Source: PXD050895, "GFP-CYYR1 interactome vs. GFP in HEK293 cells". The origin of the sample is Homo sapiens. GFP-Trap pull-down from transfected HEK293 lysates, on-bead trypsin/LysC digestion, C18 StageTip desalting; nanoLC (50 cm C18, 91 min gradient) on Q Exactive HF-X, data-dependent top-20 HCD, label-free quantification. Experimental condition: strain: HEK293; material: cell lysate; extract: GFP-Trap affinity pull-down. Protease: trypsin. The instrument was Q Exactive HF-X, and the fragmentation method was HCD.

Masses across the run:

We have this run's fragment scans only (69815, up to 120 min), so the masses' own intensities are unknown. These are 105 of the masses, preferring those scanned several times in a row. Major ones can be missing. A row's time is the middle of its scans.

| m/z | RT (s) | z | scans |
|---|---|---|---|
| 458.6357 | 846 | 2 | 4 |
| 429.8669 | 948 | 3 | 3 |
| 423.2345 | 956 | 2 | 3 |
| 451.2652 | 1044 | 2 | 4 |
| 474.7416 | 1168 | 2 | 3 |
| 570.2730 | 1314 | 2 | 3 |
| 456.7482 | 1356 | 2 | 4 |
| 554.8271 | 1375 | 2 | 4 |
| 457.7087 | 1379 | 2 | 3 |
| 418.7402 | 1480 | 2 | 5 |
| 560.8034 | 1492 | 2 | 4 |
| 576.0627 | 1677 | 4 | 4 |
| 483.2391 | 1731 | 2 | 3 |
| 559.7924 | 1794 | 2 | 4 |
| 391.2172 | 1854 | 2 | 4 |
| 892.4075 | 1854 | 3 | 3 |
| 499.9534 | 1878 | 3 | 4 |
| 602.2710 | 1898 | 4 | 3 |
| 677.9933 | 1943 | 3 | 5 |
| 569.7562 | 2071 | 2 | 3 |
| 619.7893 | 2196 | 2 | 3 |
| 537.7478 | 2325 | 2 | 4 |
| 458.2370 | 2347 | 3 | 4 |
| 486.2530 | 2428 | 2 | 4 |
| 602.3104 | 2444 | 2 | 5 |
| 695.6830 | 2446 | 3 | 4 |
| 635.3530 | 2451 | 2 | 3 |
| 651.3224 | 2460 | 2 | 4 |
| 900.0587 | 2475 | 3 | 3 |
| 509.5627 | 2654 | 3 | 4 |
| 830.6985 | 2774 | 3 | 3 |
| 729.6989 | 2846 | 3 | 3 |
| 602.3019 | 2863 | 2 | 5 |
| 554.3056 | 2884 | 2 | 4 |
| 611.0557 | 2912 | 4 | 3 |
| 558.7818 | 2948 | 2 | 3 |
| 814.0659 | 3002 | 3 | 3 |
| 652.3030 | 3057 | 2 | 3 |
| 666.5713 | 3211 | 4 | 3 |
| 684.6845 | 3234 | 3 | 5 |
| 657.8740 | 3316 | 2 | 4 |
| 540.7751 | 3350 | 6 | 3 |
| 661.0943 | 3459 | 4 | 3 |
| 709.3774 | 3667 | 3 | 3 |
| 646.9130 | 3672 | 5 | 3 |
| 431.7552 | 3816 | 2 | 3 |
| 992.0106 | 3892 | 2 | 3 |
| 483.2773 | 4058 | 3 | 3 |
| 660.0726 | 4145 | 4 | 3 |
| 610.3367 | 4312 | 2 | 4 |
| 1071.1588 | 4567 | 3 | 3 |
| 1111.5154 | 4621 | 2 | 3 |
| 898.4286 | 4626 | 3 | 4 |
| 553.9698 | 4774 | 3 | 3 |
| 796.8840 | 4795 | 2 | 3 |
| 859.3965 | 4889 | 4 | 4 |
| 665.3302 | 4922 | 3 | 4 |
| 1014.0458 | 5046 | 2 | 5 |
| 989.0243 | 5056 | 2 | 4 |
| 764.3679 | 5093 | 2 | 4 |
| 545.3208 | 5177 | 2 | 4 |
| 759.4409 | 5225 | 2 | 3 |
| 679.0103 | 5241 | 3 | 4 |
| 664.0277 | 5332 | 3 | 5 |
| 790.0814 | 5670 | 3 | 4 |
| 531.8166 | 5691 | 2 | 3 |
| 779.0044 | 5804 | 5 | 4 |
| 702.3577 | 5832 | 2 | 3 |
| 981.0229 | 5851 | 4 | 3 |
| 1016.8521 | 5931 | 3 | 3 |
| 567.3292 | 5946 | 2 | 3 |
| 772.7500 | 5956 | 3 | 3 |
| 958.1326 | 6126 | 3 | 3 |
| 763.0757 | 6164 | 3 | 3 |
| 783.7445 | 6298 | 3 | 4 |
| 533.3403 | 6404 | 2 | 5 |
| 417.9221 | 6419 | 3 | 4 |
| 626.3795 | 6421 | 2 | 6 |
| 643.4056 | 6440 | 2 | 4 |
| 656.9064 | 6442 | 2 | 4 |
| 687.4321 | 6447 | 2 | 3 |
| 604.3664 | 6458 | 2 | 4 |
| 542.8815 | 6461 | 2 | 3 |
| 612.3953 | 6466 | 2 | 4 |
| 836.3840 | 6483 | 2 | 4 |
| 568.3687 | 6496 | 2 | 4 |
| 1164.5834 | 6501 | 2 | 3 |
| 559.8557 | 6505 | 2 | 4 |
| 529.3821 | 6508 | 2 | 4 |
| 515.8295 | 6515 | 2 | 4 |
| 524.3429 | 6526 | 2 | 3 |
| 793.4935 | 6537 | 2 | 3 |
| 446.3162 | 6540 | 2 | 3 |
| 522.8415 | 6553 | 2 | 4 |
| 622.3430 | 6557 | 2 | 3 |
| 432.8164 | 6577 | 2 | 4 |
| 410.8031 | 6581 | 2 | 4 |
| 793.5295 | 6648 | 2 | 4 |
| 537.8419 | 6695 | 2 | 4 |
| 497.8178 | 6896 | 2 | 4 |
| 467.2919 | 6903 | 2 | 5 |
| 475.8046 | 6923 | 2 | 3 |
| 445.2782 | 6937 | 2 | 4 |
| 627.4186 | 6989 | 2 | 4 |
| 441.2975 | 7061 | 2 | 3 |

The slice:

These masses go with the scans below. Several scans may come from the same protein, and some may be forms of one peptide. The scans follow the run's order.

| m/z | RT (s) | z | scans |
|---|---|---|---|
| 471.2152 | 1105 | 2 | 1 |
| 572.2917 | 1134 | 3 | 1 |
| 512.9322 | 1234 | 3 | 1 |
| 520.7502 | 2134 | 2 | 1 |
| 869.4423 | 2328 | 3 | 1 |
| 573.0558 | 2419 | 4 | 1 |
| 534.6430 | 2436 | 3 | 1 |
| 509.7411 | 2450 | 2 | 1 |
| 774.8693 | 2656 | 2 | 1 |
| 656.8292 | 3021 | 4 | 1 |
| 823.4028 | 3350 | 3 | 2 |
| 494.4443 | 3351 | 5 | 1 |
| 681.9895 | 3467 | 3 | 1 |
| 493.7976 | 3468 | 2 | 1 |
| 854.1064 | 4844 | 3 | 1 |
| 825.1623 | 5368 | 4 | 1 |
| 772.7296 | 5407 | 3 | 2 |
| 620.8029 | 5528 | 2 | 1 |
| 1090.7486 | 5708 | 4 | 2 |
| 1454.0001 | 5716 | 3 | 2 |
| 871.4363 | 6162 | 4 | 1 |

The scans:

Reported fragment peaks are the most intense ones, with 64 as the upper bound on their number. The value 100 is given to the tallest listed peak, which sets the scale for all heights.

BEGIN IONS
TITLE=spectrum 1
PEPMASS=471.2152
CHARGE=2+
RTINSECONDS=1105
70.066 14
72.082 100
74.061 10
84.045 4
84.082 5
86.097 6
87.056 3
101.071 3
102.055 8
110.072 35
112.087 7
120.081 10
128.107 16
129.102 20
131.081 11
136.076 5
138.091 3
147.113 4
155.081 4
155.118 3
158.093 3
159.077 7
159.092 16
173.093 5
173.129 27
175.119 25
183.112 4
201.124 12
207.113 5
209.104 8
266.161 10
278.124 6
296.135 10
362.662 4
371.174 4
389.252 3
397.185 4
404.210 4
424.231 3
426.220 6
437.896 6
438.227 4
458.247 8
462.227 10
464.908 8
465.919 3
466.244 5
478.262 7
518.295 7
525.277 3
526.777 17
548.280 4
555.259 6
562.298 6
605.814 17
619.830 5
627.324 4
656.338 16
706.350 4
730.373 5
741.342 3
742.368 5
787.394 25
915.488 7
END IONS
Candidate: EAWENHR (0.65)
Fragment annotation: [(110.072, "imm(H)"), (175.119, "y1"), (159.092, "imm(W)"), (102.055, "a1"), (112.087, "imm(R-NH3)"), (426.220, "y3"), (555.259, "y4"), (173.093, "a2"), (362.662, "y5-NH3^2"), (84.045, "imm(E-H2O)"), (371.174, "y5^2"), (741.342, "y5"), (158.093, "y1-NH3"), (87.056, "imm(N)")]
Probably mixed in: VTSAHKGPDETLR (3+, m/z 470.92): b2 201.124, y3 389.252, y4 518.295, y6 730.373, y7 787.394, y8 915.488

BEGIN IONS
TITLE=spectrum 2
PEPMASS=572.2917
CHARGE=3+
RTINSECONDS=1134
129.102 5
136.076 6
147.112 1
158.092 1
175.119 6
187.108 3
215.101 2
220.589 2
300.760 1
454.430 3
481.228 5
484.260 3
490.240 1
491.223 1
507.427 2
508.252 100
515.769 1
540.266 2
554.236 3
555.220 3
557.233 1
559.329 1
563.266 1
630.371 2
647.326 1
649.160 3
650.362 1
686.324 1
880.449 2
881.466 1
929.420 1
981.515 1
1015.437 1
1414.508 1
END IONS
Candidate: RAAGQYSTSYAQQKR (0.90)
Fragment annotation: [(136.076, "imm(Y)"), (175.119, "y1"), (484.260, "b5"), (880.449, "y7"), (630.371, "y5"), (158.092, "y1-NH3"), (647.326, "b6"), (981.515, "y8"), (559.329, "y4")]

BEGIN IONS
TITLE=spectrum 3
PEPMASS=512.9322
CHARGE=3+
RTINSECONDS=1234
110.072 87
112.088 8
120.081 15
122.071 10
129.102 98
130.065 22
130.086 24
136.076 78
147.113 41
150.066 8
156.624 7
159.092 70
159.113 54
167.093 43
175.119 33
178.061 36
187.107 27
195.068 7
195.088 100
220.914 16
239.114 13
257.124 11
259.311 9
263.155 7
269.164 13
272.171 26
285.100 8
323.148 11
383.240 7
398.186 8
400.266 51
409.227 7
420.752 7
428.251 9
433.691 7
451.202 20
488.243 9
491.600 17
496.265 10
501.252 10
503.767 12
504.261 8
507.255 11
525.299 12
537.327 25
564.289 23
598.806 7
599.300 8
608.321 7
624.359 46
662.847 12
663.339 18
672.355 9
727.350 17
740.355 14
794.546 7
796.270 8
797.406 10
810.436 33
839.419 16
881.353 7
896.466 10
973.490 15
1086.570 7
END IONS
Candidate: GHQQLYWSHPRK (0.99)
Fragment annotation: [(195.088, "b2"), (129.102, "y1-H2O"), (110.072, "imm(H)"), (136.076, "imm(Y)"), (159.092, "imm(W)"), (400.266, "y3"), (624.359, "y5"), (167.093, "a2"), (147.113, "y1"), (810.436, "y6"), (537.327, "y4"), (130.086, "y1-NH3"), (564.289, "b5"), (451.202, "b4"), (663.339, "y10-NH3^2"), (727.350, "b6"), (973.490, "y7"), (269.164, "y4^2"), (662.847, "y10-H2O^2"), (507.255, "p-NH3^3"), (257.124, "int(QQ)"), (323.148, "b3"), (112.088, "imm(R-NH3)"), (383.240, "y3-NH3"), (1086.570, "y8")]

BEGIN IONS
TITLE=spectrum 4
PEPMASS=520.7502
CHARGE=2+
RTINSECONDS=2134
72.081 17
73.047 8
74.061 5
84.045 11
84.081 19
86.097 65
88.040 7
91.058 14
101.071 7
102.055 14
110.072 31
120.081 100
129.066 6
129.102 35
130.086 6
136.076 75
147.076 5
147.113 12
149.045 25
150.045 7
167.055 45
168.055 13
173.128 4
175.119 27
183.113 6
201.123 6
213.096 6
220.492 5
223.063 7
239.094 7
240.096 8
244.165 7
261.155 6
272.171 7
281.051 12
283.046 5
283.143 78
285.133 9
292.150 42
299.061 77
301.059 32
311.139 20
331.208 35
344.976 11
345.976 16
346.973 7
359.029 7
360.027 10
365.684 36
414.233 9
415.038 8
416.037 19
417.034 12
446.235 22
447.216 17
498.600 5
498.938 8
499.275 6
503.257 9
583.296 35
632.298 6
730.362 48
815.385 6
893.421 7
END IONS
Candidate: FYFHDGVR (0.99)
Fragment annotation: [(120.081, "imm(F)"), (283.143, "a2"), (136.076, "imm(Y)"), (730.362, "y6"), (292.150, "y5^2"), (365.684, "y6^2"), (331.208, "y3"), (583.296, "y5"), (110.072, "imm(H)"), (175.119, "y1"), (446.235, "y4"), (311.139, "b2"), (447.216, "y7^2"), (72.081, "imm(V)"), (285.133, "int(FH)"), (893.421, "y7"), (88.040, "imm(D)")]

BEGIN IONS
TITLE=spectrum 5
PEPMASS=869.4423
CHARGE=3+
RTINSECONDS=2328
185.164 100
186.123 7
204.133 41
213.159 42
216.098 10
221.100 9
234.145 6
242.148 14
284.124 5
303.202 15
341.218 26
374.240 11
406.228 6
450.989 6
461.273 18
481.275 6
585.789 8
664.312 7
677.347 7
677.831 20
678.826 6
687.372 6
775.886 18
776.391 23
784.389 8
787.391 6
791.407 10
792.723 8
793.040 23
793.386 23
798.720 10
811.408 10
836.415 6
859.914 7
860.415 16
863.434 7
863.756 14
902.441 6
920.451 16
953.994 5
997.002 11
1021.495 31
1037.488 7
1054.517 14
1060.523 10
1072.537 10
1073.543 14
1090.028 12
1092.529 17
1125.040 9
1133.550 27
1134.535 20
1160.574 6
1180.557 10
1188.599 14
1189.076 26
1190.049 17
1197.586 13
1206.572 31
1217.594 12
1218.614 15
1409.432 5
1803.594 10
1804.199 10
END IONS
Candidate: VIQSADSKTKENVNATENCISAVGK (0.99)
Fragment annotation: [(185.164, "a2"), (213.159, "b2"), (204.133, "y2"), (1206.572, "y12"), (1021.495, "y10"), (1133.550, "y22^2"), (341.218, "b3"), (1189.076, "y23-NH3^2"), (461.273, "y5"), (1092.529, "y11"), (920.451, "y9"), (303.202, "y3"), (242.148, "int(IQ)"), (863.756, "p-NH3^3"), (1054.517, "y20^2"), (1197.586, "y23^2"), (1090.028, "y21^2"), (374.240, "y4"), (997.002, "y19^2"), (798.720, "y23^3"), (216.098, "int(QS)"), (791.407, "y8"), (1125.040, "y22-NH3^2"), (863.434, "p-H2O^3"), (186.123, "y2-H2O"), (836.415, "y24^3"), (902.441, "y9-H2O"), (481.275, "b5-H2O")]

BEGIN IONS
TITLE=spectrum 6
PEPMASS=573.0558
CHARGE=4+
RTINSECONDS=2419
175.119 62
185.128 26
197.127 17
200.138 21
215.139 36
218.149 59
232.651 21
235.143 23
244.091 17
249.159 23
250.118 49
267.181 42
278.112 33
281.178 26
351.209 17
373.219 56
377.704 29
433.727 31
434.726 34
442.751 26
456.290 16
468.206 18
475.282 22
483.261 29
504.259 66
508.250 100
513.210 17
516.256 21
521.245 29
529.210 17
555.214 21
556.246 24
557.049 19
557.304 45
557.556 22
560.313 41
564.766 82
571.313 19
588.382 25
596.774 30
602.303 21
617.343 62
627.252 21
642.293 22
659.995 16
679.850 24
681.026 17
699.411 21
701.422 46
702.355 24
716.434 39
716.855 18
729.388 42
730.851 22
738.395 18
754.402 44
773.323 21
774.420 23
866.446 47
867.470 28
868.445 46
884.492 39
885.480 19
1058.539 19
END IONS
Candidate: QLSDLESTVSQLRSELREAK (0.60)
Fragment annotation: [(218.149, "y2"), (373.219, "y6^2"), (557.304, "b5"), (729.388, "b13^2"), (200.138, "y2-H2O"), (699.411, "y12-H2O^2")]

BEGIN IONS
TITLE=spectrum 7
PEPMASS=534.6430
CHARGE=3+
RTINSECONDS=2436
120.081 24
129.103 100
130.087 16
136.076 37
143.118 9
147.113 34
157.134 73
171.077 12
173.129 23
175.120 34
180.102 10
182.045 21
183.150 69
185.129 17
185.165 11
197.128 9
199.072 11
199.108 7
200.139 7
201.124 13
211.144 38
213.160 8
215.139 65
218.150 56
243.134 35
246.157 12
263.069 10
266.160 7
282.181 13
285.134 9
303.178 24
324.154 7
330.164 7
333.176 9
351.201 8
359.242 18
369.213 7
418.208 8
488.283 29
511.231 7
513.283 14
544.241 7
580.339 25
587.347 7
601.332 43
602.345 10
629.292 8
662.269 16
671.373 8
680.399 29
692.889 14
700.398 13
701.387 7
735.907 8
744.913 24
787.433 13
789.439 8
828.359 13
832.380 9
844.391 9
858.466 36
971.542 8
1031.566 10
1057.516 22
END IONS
Candidate: LESIKEITNLKDAK (0.99)
Fragment annotation: [(129.103, "y1-H2O"), (215.139, "a2"), (218.150, "y2"), (243.134, "b2"), (147.113, "y1"), (680.399, "y12^2"), (580.339, "y10^2"), (744.913, "y13^2"), (130.087, "y1-NH3"), (692.889, "b12^2"), (201.124, "y2-NH3"), (700.398, "b6"), (1031.566, "y9"), (333.176, "y3"), (789.439, "y7"), (735.907, "y13-H2O^2"), (671.373, "y6-NH3"), (330.164, "b3"), (200.139, "y2-H2O")]

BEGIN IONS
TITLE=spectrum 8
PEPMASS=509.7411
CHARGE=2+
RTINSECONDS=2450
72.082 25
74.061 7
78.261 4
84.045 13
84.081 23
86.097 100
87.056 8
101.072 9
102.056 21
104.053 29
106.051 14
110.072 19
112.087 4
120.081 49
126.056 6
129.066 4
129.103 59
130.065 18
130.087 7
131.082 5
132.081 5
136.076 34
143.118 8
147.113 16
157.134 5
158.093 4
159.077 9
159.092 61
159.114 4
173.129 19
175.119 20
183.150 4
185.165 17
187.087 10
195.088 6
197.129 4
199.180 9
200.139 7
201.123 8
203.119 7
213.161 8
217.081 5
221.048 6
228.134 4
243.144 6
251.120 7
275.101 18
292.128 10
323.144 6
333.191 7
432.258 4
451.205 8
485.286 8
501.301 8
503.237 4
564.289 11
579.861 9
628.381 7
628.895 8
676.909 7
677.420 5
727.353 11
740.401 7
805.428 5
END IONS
Compared with scan 3, the neutral mass is about 518.31 Da lighter. Shared peaks include that scan's b2, b3, b4, b5 and b6. Moved by the same mass: that scan's y5 to 106.051 (y1 here), y6 to 292.128 (y2 here).
Candidate: GHQQLYWS (0.80)
Fragment annotation: [(86.097, "imm(L/I)"), (159.092, "imm(W)"), (136.076, "imm(Y)"), (110.072, "imm(H)"), (106.051, "y1"), (84.045, "imm(Q-NH3)"), (564.289, "b5"), (727.353, "b6"), (292.128, "y2"), (101.072, "imm(Q)"), (451.205, "b4"), (195.088, "b2"), (323.144, "b3")]

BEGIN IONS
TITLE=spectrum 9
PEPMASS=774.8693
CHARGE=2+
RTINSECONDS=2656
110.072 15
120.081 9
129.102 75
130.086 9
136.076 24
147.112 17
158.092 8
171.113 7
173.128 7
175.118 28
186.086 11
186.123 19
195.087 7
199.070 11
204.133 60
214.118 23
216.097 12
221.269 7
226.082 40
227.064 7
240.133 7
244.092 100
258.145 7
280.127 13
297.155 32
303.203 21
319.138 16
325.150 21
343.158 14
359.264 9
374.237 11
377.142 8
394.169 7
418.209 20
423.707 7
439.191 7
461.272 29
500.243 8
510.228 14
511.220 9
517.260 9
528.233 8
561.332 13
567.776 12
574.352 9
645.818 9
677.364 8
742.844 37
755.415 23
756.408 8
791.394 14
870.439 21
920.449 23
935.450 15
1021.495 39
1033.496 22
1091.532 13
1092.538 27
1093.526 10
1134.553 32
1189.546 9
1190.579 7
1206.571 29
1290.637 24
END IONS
Relative to scan 5, this peptide measures about 1057.58 Da lighter. The peaks in common include that scan's y3, y4, y5, y8, y9, y10, y11 and y12.
Candidate: ENVNATENCISAVGK (0.99)
Fragment annotation: [(244.092, "b2"), (129.102, "y1-H2O"), (204.133, "y2"), (226.082, "b2-H2O"), (1021.495, "y10"), (461.272, "y5"), (1206.571, "y12"), (1092.538, "y11"), (920.449, "y9"), (214.118, "int(NV)"), (303.203, "y3"), (325.150, "b3-H2O"), (186.123, "y2-H2O"), (147.112, "y1"), (510.228, "b5-H2O"), (791.394, "y8"), (343.158, "b3"), (216.097, "a2"), (186.086, "int(NA)"), (374.237, "y4"), (1189.546, "y12-NH3"), (511.220, "b5-NH3"), (130.086, "y1-NH3"), (574.352, "y6"), (528.233, "b5"), (677.364, "y7"), (158.092, "int(NA-CO)"), (500.243, "a5"), (439.191, "b4-H2O"), (227.064, "b2-NH3"), (171.113, "int(AV)"), (258.145, "int(SAV)"), (240.133, "int(SAV-H2O)")]

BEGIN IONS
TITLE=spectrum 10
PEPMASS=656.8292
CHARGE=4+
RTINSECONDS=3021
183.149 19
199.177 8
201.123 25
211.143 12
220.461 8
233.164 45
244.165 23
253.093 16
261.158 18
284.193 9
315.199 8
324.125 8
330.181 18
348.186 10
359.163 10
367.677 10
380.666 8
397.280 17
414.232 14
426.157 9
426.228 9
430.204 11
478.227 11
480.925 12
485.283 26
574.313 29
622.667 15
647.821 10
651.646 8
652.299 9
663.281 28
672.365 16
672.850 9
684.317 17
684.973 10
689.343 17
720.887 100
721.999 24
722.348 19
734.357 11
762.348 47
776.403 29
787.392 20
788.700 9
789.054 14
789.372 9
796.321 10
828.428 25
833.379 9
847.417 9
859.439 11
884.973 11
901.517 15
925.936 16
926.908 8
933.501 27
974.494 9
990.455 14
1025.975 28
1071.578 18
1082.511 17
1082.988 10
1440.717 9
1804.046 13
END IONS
Candidate: IFSIIAEGEMHEAIKHEDPCAKR (0.90)
Fragment annotation: [(233.164, "a2"), (574.313, "y5"), (1025.975, "y18^2"), (261.158, "b2"), (330.181, "b3-H2O"), (684.317, "y18^3"), (689.343, "y6"), (1082.511, "y19^2"), (925.936, "y16^2"), (990.455, "y17^2"), (478.227, "y8^2"), (348.186, "b3")]

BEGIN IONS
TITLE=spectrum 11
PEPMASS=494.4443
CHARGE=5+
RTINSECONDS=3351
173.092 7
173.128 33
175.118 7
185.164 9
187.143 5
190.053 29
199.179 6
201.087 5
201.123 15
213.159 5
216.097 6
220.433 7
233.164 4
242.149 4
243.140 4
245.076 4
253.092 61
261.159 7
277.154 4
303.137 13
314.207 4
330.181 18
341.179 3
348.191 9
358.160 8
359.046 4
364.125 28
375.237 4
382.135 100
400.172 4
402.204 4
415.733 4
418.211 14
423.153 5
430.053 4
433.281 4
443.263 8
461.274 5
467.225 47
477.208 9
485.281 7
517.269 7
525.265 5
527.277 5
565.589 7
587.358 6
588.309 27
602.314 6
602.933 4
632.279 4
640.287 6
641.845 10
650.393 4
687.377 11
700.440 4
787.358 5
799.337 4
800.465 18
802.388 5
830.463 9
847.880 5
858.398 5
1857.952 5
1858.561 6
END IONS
Compared with scan 10, this peptide measures about 156.10 Da lighter. The peaks in common include that scan's b2 and b3. Moved by the same mass, divided by the ion's charge: scan 10's y5 to 418.211 (y4 here), y8^2 to 400.172 (y7^2 here), y16^2 to 847.880 (y15^2 here), y18^3 to 632.279 (y17^3 here).
Candidate: IFSIIAEGEMHEAIKHEDPCAK (0.90)
Fragment annotation: [(330.181, "b3-H2O"), (201.123, "y2-NH3"), (418.211, "y4"), (348.191, "b3"), (443.263, "b4-H2O"), (261.159, "b2"), (565.589, "y15^3"), (461.274, "b4"), (847.880, "y15^2"), (632.279, "y17^3"), (400.172, "y7^2"), (433.281, "a4"), (233.164, "a2"), (799.337, "y7")]

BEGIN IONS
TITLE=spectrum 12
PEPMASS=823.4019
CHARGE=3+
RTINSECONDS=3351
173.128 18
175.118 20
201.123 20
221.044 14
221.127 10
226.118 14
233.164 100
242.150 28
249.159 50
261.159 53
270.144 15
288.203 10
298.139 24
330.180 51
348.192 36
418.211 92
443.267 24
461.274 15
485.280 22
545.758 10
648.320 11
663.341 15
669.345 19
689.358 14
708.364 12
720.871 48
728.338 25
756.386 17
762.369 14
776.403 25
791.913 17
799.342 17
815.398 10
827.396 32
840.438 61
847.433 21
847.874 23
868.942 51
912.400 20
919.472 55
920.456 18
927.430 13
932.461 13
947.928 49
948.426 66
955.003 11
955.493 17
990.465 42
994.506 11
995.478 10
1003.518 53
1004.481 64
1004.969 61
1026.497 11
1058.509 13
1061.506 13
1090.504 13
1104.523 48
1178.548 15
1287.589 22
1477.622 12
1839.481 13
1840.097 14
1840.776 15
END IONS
The same neutral mass as scan 11, in a different charge state and at about the same time. Shared peaks include that scan's b2, b3, b4, y4, y7 and y15^2.
Candidate: IFSIIAEGEMHEAIKHEDPCAK (0.90)
Fragment annotation: [(233.164, "a2"), (418.211, "y4"), (948.426, "y17^2 isotope"), (261.159, "b2"), (330.180, "b3-H2O"), (947.928, "y17^2"), (1104.523, "y20^2"), (348.192, "b3"), (443.267, "b4-H2O"), (847.874, "y15^2"), (201.123, "y2-NH3"), (912.400, "y16^2"), (799.342, "y7"), (461.274, "b4"), (762.369, "b14-H2O^2"), (927.430, "y8")]
Probably mixed in: VSFQHEVYPAEPATGPAAPSQELEERPLSR (4+, m/z 823.91): y1 175.118, b6 728.338, b7 827.396, b8 990.465, b11 1287.589

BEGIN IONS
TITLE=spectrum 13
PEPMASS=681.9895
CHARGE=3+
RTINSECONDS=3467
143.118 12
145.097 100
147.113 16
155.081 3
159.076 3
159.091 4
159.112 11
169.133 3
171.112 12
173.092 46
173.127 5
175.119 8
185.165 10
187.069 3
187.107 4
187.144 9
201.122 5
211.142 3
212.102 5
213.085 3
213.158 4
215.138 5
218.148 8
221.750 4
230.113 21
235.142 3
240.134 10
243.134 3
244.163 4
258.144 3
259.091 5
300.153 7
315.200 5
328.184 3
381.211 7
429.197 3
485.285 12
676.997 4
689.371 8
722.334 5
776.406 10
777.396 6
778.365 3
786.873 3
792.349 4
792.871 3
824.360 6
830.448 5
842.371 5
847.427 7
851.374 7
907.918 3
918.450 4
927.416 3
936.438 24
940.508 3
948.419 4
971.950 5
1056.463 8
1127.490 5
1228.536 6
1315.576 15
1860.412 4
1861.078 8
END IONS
Candidate: unknown

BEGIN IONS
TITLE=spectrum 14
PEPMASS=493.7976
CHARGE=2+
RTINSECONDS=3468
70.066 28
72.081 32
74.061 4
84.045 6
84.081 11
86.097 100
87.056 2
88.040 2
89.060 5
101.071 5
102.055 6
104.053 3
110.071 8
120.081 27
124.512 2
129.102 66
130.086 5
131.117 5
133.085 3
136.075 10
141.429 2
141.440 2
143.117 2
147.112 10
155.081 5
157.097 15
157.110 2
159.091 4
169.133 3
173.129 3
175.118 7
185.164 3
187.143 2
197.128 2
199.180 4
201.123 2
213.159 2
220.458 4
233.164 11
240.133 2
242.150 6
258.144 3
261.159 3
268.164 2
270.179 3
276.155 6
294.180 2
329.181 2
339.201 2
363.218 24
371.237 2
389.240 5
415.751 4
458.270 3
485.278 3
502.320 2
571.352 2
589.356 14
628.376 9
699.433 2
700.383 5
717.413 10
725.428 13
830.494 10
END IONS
Candidate: GVLQSLIEK (0.99)
Fragment annotation: [(86.097, "imm(L/I)"), (129.102, "a2"), (72.081, "imm(V)"), (157.097, "b2"), (589.356, "y5"), (84.081, "imm(K-NH3)"), (147.112, "y1"), (717.413, "y6"), (830.494, "y7"), (242.150, "int(LQ)"), (276.155, "y2"), (84.045, "imm(E-H2O)"), (102.055, "imm(E)"), (130.086, "y1-NH3"), (700.383, "y6-NH3"), (389.240, "y3"), (101.071, "imm(Q)"), (415.751, "y7^2"), (258.144, "y2-H2O"), (485.278, "b5"), (185.164, "int(VL-CO)"), (270.179, "b3"), (173.129, "int(SL-CO)"), (502.320, "y4"), (329.181, "int(LQS)"), (213.159, "int(VL)"), (201.123, "int(SL)"), (571.352, "y5-H2O")]

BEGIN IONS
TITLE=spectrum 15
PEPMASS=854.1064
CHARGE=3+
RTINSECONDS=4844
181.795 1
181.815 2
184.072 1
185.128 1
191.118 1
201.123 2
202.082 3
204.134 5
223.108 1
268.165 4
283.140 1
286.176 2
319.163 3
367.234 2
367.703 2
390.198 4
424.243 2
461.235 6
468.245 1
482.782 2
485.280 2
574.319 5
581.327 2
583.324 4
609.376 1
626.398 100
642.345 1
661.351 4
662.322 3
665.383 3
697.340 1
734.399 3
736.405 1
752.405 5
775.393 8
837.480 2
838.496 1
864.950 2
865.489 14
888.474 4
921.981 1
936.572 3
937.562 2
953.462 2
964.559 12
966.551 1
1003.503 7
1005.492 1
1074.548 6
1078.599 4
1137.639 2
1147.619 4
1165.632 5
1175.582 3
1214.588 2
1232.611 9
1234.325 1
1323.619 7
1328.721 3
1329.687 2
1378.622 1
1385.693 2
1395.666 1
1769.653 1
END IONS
Candidate: RLFTFSLVNSYGTADINSLAADGK (0.99)
Fragment annotation: [(865.489, "b7"), (964.559, "b8"), (1232.611, "y13"), (775.393, "y8"), (1003.503, "y10"), (461.235, "y5"), (1074.548, "y11"), (1165.632, "b10"), (204.134, "y2"), (574.319, "y6"), (752.405, "b6"), (390.198, "y4"), (888.474, "y9"), (1078.599, "b9"), (583.324, "b10^2"), (661.351, "y7"), (1147.619, "b10-H2O"), (1175.582, "y12"), (319.163, "y3"), (665.383, "b5"), (202.082, "int(NS)"), (734.399, "b6-H2O"), (1214.588, "y13-H2O"), (424.243, "b7-H2O^2"), (482.782, "b8^2"), (201.123, "int(SL)"), (1137.639, "a10"), (367.703, "b6-H2O^2"), (184.072, "int(NS-H2O)"), (185.128, "int(LA)"), (1395.666, "y14")]

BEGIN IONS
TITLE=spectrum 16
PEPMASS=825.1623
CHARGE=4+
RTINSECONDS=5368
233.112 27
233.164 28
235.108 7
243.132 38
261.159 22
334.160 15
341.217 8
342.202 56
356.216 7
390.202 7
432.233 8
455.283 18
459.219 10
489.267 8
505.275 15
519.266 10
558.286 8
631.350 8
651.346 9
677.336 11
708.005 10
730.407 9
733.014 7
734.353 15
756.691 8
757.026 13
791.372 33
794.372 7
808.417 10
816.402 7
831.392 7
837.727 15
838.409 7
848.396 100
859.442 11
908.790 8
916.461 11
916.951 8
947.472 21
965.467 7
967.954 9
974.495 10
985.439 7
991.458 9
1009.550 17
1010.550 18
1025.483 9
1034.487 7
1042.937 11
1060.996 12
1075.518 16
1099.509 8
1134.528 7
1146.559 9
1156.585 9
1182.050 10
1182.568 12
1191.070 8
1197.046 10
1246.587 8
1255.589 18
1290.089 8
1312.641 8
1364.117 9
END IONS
Candidate: VIELFSVCTNEDPKDRPSAAHIVEALETDV (0.60)
Fragment annotation: [(342.202, "b3"), (233.112, "y2"), (455.283, "b4"), (1255.589, "y23^2"), (334.160, "y3"), (1146.559, "b21-H2O^2"), (1246.587, "y23-H2O^2"), (390.202, "int(ELF)"), (356.216, "int(IEL)")]

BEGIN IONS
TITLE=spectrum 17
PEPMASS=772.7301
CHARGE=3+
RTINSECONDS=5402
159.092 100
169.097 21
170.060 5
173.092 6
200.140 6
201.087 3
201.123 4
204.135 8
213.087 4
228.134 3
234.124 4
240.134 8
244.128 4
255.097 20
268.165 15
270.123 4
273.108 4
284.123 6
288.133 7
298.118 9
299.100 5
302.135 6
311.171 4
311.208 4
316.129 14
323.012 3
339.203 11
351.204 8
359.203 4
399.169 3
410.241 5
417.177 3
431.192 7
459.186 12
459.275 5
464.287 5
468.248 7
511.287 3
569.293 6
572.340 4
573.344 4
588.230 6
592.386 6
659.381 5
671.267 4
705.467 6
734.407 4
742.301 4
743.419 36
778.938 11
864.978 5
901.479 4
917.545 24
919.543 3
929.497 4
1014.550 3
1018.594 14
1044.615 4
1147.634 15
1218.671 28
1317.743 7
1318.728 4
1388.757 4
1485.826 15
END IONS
Candidate: (ac)-TEWETAAPAVAETPDIKLFGK (0.99)
Fragment annotation: [(159.092, "imm(W)"), (743.419, "y14^2"), (1218.671, "y11"), (917.545, "y8"), (169.097, "int(AP)"), (255.097, "b2-H2O"), (1147.634, "y10"), (268.165, "int(PAV)"), (1485.826, "y14"), (316.129, "int(EW)"), (1018.594, "y9"), (459.186, "b3"), (778.938, "y15^2"), (339.203, "int(APAV)"), (298.118, "int(EW-H2O)"), (351.204, "y3"), (204.135, "y2"), (240.134, "int(AAP)"), (288.133, "int(EW-CO)"), (1317.743, "y12"), (431.192, "a3"), (468.248, "int(PAVAE)"), (302.135, "int(ETA)"), (173.092, "int(TA)"), (284.123, "int(ETA-H2O)"), (588.230, "b4"), (705.467, "y6"), (592.386, "y5"), (569.293, "int(PAVAET)"), (864.978, "y17^2"), (659.381, "y12^2"), (464.287, "y4"), (459.275, "y8^2"), (273.108, "b2"), (213.087, "int(PD)"), (734.407, "y14-H2O^2"), (742.301, "b6-H2O"), (244.128, "int(TAA)"), (671.267, "b5-H2O"), (929.497, "y18^2"), (311.171, "int(AAPA)"), (201.087, "int(AE)"), (399.169, "int(WET-H2O)"), (417.177, "int(WET)")]

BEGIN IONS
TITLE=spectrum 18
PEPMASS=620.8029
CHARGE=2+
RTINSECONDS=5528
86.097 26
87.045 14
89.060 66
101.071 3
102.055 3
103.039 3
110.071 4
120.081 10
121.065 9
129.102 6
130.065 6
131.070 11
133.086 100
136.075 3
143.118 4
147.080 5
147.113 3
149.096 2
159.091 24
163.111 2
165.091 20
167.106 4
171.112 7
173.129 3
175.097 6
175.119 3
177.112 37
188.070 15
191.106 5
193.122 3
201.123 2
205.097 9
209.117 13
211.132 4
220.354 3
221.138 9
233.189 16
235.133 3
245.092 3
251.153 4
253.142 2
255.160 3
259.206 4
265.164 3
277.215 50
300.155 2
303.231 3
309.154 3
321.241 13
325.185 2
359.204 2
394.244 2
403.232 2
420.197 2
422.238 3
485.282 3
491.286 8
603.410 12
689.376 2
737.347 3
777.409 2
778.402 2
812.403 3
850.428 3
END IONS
Candidate: VAEEPPNLWW (0.90)
Fragment annotation: [(86.097, "imm(L/I)"), (159.091, "imm(W)"), (205.097, "y1"), (171.112, "b2"), (143.118, "a2"), (102.055, "imm(E)"), (812.403, "y6"), (850.428, "b8"), (737.347, "b7"), (300.155, "b3")]

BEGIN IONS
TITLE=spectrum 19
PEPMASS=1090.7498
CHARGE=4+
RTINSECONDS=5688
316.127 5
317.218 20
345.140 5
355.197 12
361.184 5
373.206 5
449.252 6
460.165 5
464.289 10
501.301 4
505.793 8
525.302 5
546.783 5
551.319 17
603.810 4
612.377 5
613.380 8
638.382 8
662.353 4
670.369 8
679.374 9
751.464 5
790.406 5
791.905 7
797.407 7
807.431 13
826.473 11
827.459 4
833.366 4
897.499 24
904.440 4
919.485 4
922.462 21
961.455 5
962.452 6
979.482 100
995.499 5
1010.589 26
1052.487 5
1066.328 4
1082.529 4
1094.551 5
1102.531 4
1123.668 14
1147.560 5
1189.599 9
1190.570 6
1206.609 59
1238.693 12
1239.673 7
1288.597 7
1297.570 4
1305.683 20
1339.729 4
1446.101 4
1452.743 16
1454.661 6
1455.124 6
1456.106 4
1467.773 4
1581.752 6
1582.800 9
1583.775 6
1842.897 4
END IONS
Candidate: TASIKPEVALLDTQDMENM(ox)SDDDGWEFVNLGDQQSFGIK (0.80); alternatively TASIKPEVALLDTQDM(ox)ENMSDDDGWEFVNLGDQQSFGIK (0.20)
The site of the modification is ambiguous.
Fragment annotation for the first candidate: [(979.482, "y9"), (1206.609, "y11"), (1010.589, "b10"), (897.499, "b9"), (922.462, "y8"), (317.218, "y3"), (1305.683, "y12"), (551.319, "y5"), (1452.743, "y13"), (1123.668, "b11"), (807.431, "y7"), (355.197, "b4-H2O"), (1238.693, "b12"), (826.473, "b8"), (464.289, "y4"), (1189.599, "y11-NH3"), (679.374, "y6"), (670.369, "b13^2"), (505.793, "b10^2"), (791.905, "b15^2"), (449.252, "b9^2"), (962.452, "y9-NH3"), (1052.487, "b19^2"), (961.455, "y9-H2O"), (316.127, "int(WE)"), (345.140, "int(DTQ)"), (361.184, "int(FVN)"), (373.206, "b4"), (546.783, "y10^2"), (460.165, "int(DTQD)"), (790.406, "y7-NH3"), (1842.897, "b17"), (603.810, "y11^2"), (1446.101, "b26-NH3^2"), (501.301, "b5"), (1339.729, "b13"), (904.440, "y8-H2O"), (662.353, "y6-NH3")]

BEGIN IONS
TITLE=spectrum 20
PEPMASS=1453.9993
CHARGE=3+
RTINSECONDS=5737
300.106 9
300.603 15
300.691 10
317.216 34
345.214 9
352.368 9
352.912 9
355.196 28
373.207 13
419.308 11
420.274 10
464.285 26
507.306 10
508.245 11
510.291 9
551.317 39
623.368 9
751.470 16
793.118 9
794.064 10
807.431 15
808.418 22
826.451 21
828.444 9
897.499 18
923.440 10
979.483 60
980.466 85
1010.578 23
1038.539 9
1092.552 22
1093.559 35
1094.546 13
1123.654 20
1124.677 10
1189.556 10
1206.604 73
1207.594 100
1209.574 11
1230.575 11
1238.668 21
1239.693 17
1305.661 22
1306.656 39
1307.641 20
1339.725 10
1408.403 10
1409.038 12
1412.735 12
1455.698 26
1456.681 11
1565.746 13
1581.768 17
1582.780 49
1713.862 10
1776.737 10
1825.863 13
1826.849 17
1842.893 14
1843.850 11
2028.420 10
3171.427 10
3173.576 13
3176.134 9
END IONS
Candidate: TASIKPEVALLDTQDMENM(ox)SDDDGWEFVNLGDQQSFGIK (0.85)
Fragment annotation: [(1206.604, "y11"), (979.483, "y9"), (551.317, "y5"), (317.216, "y3"), (355.196, "b4-H2O"), (464.285, "y4"), (1010.578, "b10"), (1305.661, "y12"), (1092.552, "y10"), (826.451, "b8"), (1238.668, "b12"), (1123.654, "b11"), (897.499, "b9"), (1581.768, "y14"), (807.431, "y7"), (1842.893, "b17"), (1825.863, "b17-NH3"), (373.207, "b4"), (1339.725, "b13"), (1713.862, "b16"), (1189.556, "y11-NH3"), (510.291, "int(PEVAL)")]

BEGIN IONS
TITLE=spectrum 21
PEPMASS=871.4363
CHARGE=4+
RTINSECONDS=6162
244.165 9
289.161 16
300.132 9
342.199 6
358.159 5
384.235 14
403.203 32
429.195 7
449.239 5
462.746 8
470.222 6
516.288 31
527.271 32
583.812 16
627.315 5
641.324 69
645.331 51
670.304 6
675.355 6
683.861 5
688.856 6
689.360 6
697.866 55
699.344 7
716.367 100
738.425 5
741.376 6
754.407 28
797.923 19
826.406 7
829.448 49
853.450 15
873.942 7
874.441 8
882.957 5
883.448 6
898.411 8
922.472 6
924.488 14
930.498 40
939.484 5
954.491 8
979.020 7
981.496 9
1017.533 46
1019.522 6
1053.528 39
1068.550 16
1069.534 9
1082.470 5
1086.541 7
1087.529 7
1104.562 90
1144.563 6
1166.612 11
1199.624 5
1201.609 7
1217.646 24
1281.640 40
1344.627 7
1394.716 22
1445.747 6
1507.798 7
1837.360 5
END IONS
Candidate: EEAVQTFNYLCDLIESNHPIVLGPNNTNLPK (0.60)
Fragment annotation: [(244.165, "y2"), (954.491, "y9"), (979.020, "y18^2"), (429.195, "b4"), (922.472, "y17^2"), (449.239, "y8^2"), (1082.470, "b9")]
Probably mixed in: GGLRPGSLDAEIDLLSSTLAELNGGR (3+, m/z 871.13): y3 289.161, b4 384.235, y4 403.203, y5 516.288, y6 645.331, y7 716.367, b8 738.425, y8 829.448, b9 853.450, b10 924.488, y9 930.498, b11 1053.528, y11 1104.562, b12 1166.612, y12 1217.646, b13 1281.640, b14 1394.716, y14 1445.747, b15 1507.798

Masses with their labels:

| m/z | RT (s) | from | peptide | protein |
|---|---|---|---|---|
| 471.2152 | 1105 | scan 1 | EAWENHR (uncertain) | USP4, if the peptide is right |
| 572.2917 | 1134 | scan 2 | RAAGQYSTSYAQQKR | OPA1 (or a close relative) |
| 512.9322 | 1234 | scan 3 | GHQQLYWSHPRK | RPS29 |
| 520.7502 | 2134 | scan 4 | FYFHDGVR | IPO5 |
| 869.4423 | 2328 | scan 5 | VIQSADSKTKENVNATENCISAVGK | IPO5 |
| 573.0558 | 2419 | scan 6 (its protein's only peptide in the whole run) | QLSDLESTVSQLRSELREAK (uncertain) | CCDC158, if the peptide is right (rests on one peptide) |
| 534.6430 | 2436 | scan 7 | LESIKEITNLKDAK | EEA1 |
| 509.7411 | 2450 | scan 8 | GHQQLYWS (uncertain) | RPS29, if the peptide is right |
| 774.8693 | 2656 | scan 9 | ENVNATENCISAVGK | IPO5 |
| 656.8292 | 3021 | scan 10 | IFSIIAEGEMHEAIKHEDPCAKR | IPO5 |
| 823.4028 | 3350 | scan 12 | IFSIIAEGEMHEAIKHEDPCAK | IPO5 |
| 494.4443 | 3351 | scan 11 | IFSIIAEGEMHEAIKHEDPCAK | IPO5 |
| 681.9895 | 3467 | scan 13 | unassigned | - |
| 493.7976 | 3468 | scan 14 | GVLQSLIEK | SBNO1 |
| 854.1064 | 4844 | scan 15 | RLFTFSLVNSYGTADINSLAADGK | USP4 |
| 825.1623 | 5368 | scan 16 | VIELFSVCTNEDPKDRPSAAHIVEALETDV (uncertain) | PBK, if the peptide is right |
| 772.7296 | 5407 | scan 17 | (ac)-TEWETAAPAVAETPDIKLFGK | RPS5 |
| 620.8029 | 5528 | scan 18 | VAEEPPNLWW | FBXL18 |
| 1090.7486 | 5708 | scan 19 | TASIKPEVALLDTQDMENM(ox)SDDDGWEFVNLGDQQSFGIK (site uncertain) | IPO5 |
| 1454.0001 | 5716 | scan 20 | TASIKPEVALLDTQDMENM(ox)SDDDGWEFVNLGDQQSFGIK | IPO5 |
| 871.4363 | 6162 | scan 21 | EEAVQTFNYLCDLIESNHPIVLGPNNTNLPK (uncertain) | IPO5, if the peptide is right |

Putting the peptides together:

- Scans 4, 5, 9, 10, 11, 12, 19 and 20: 6 peptides of Importin-5 (IPO5, O00410). These scans cover residues 633-671, 713-720, 954-978 and 1038-1060 of its 1097 residues. Scan 21 may belong here too.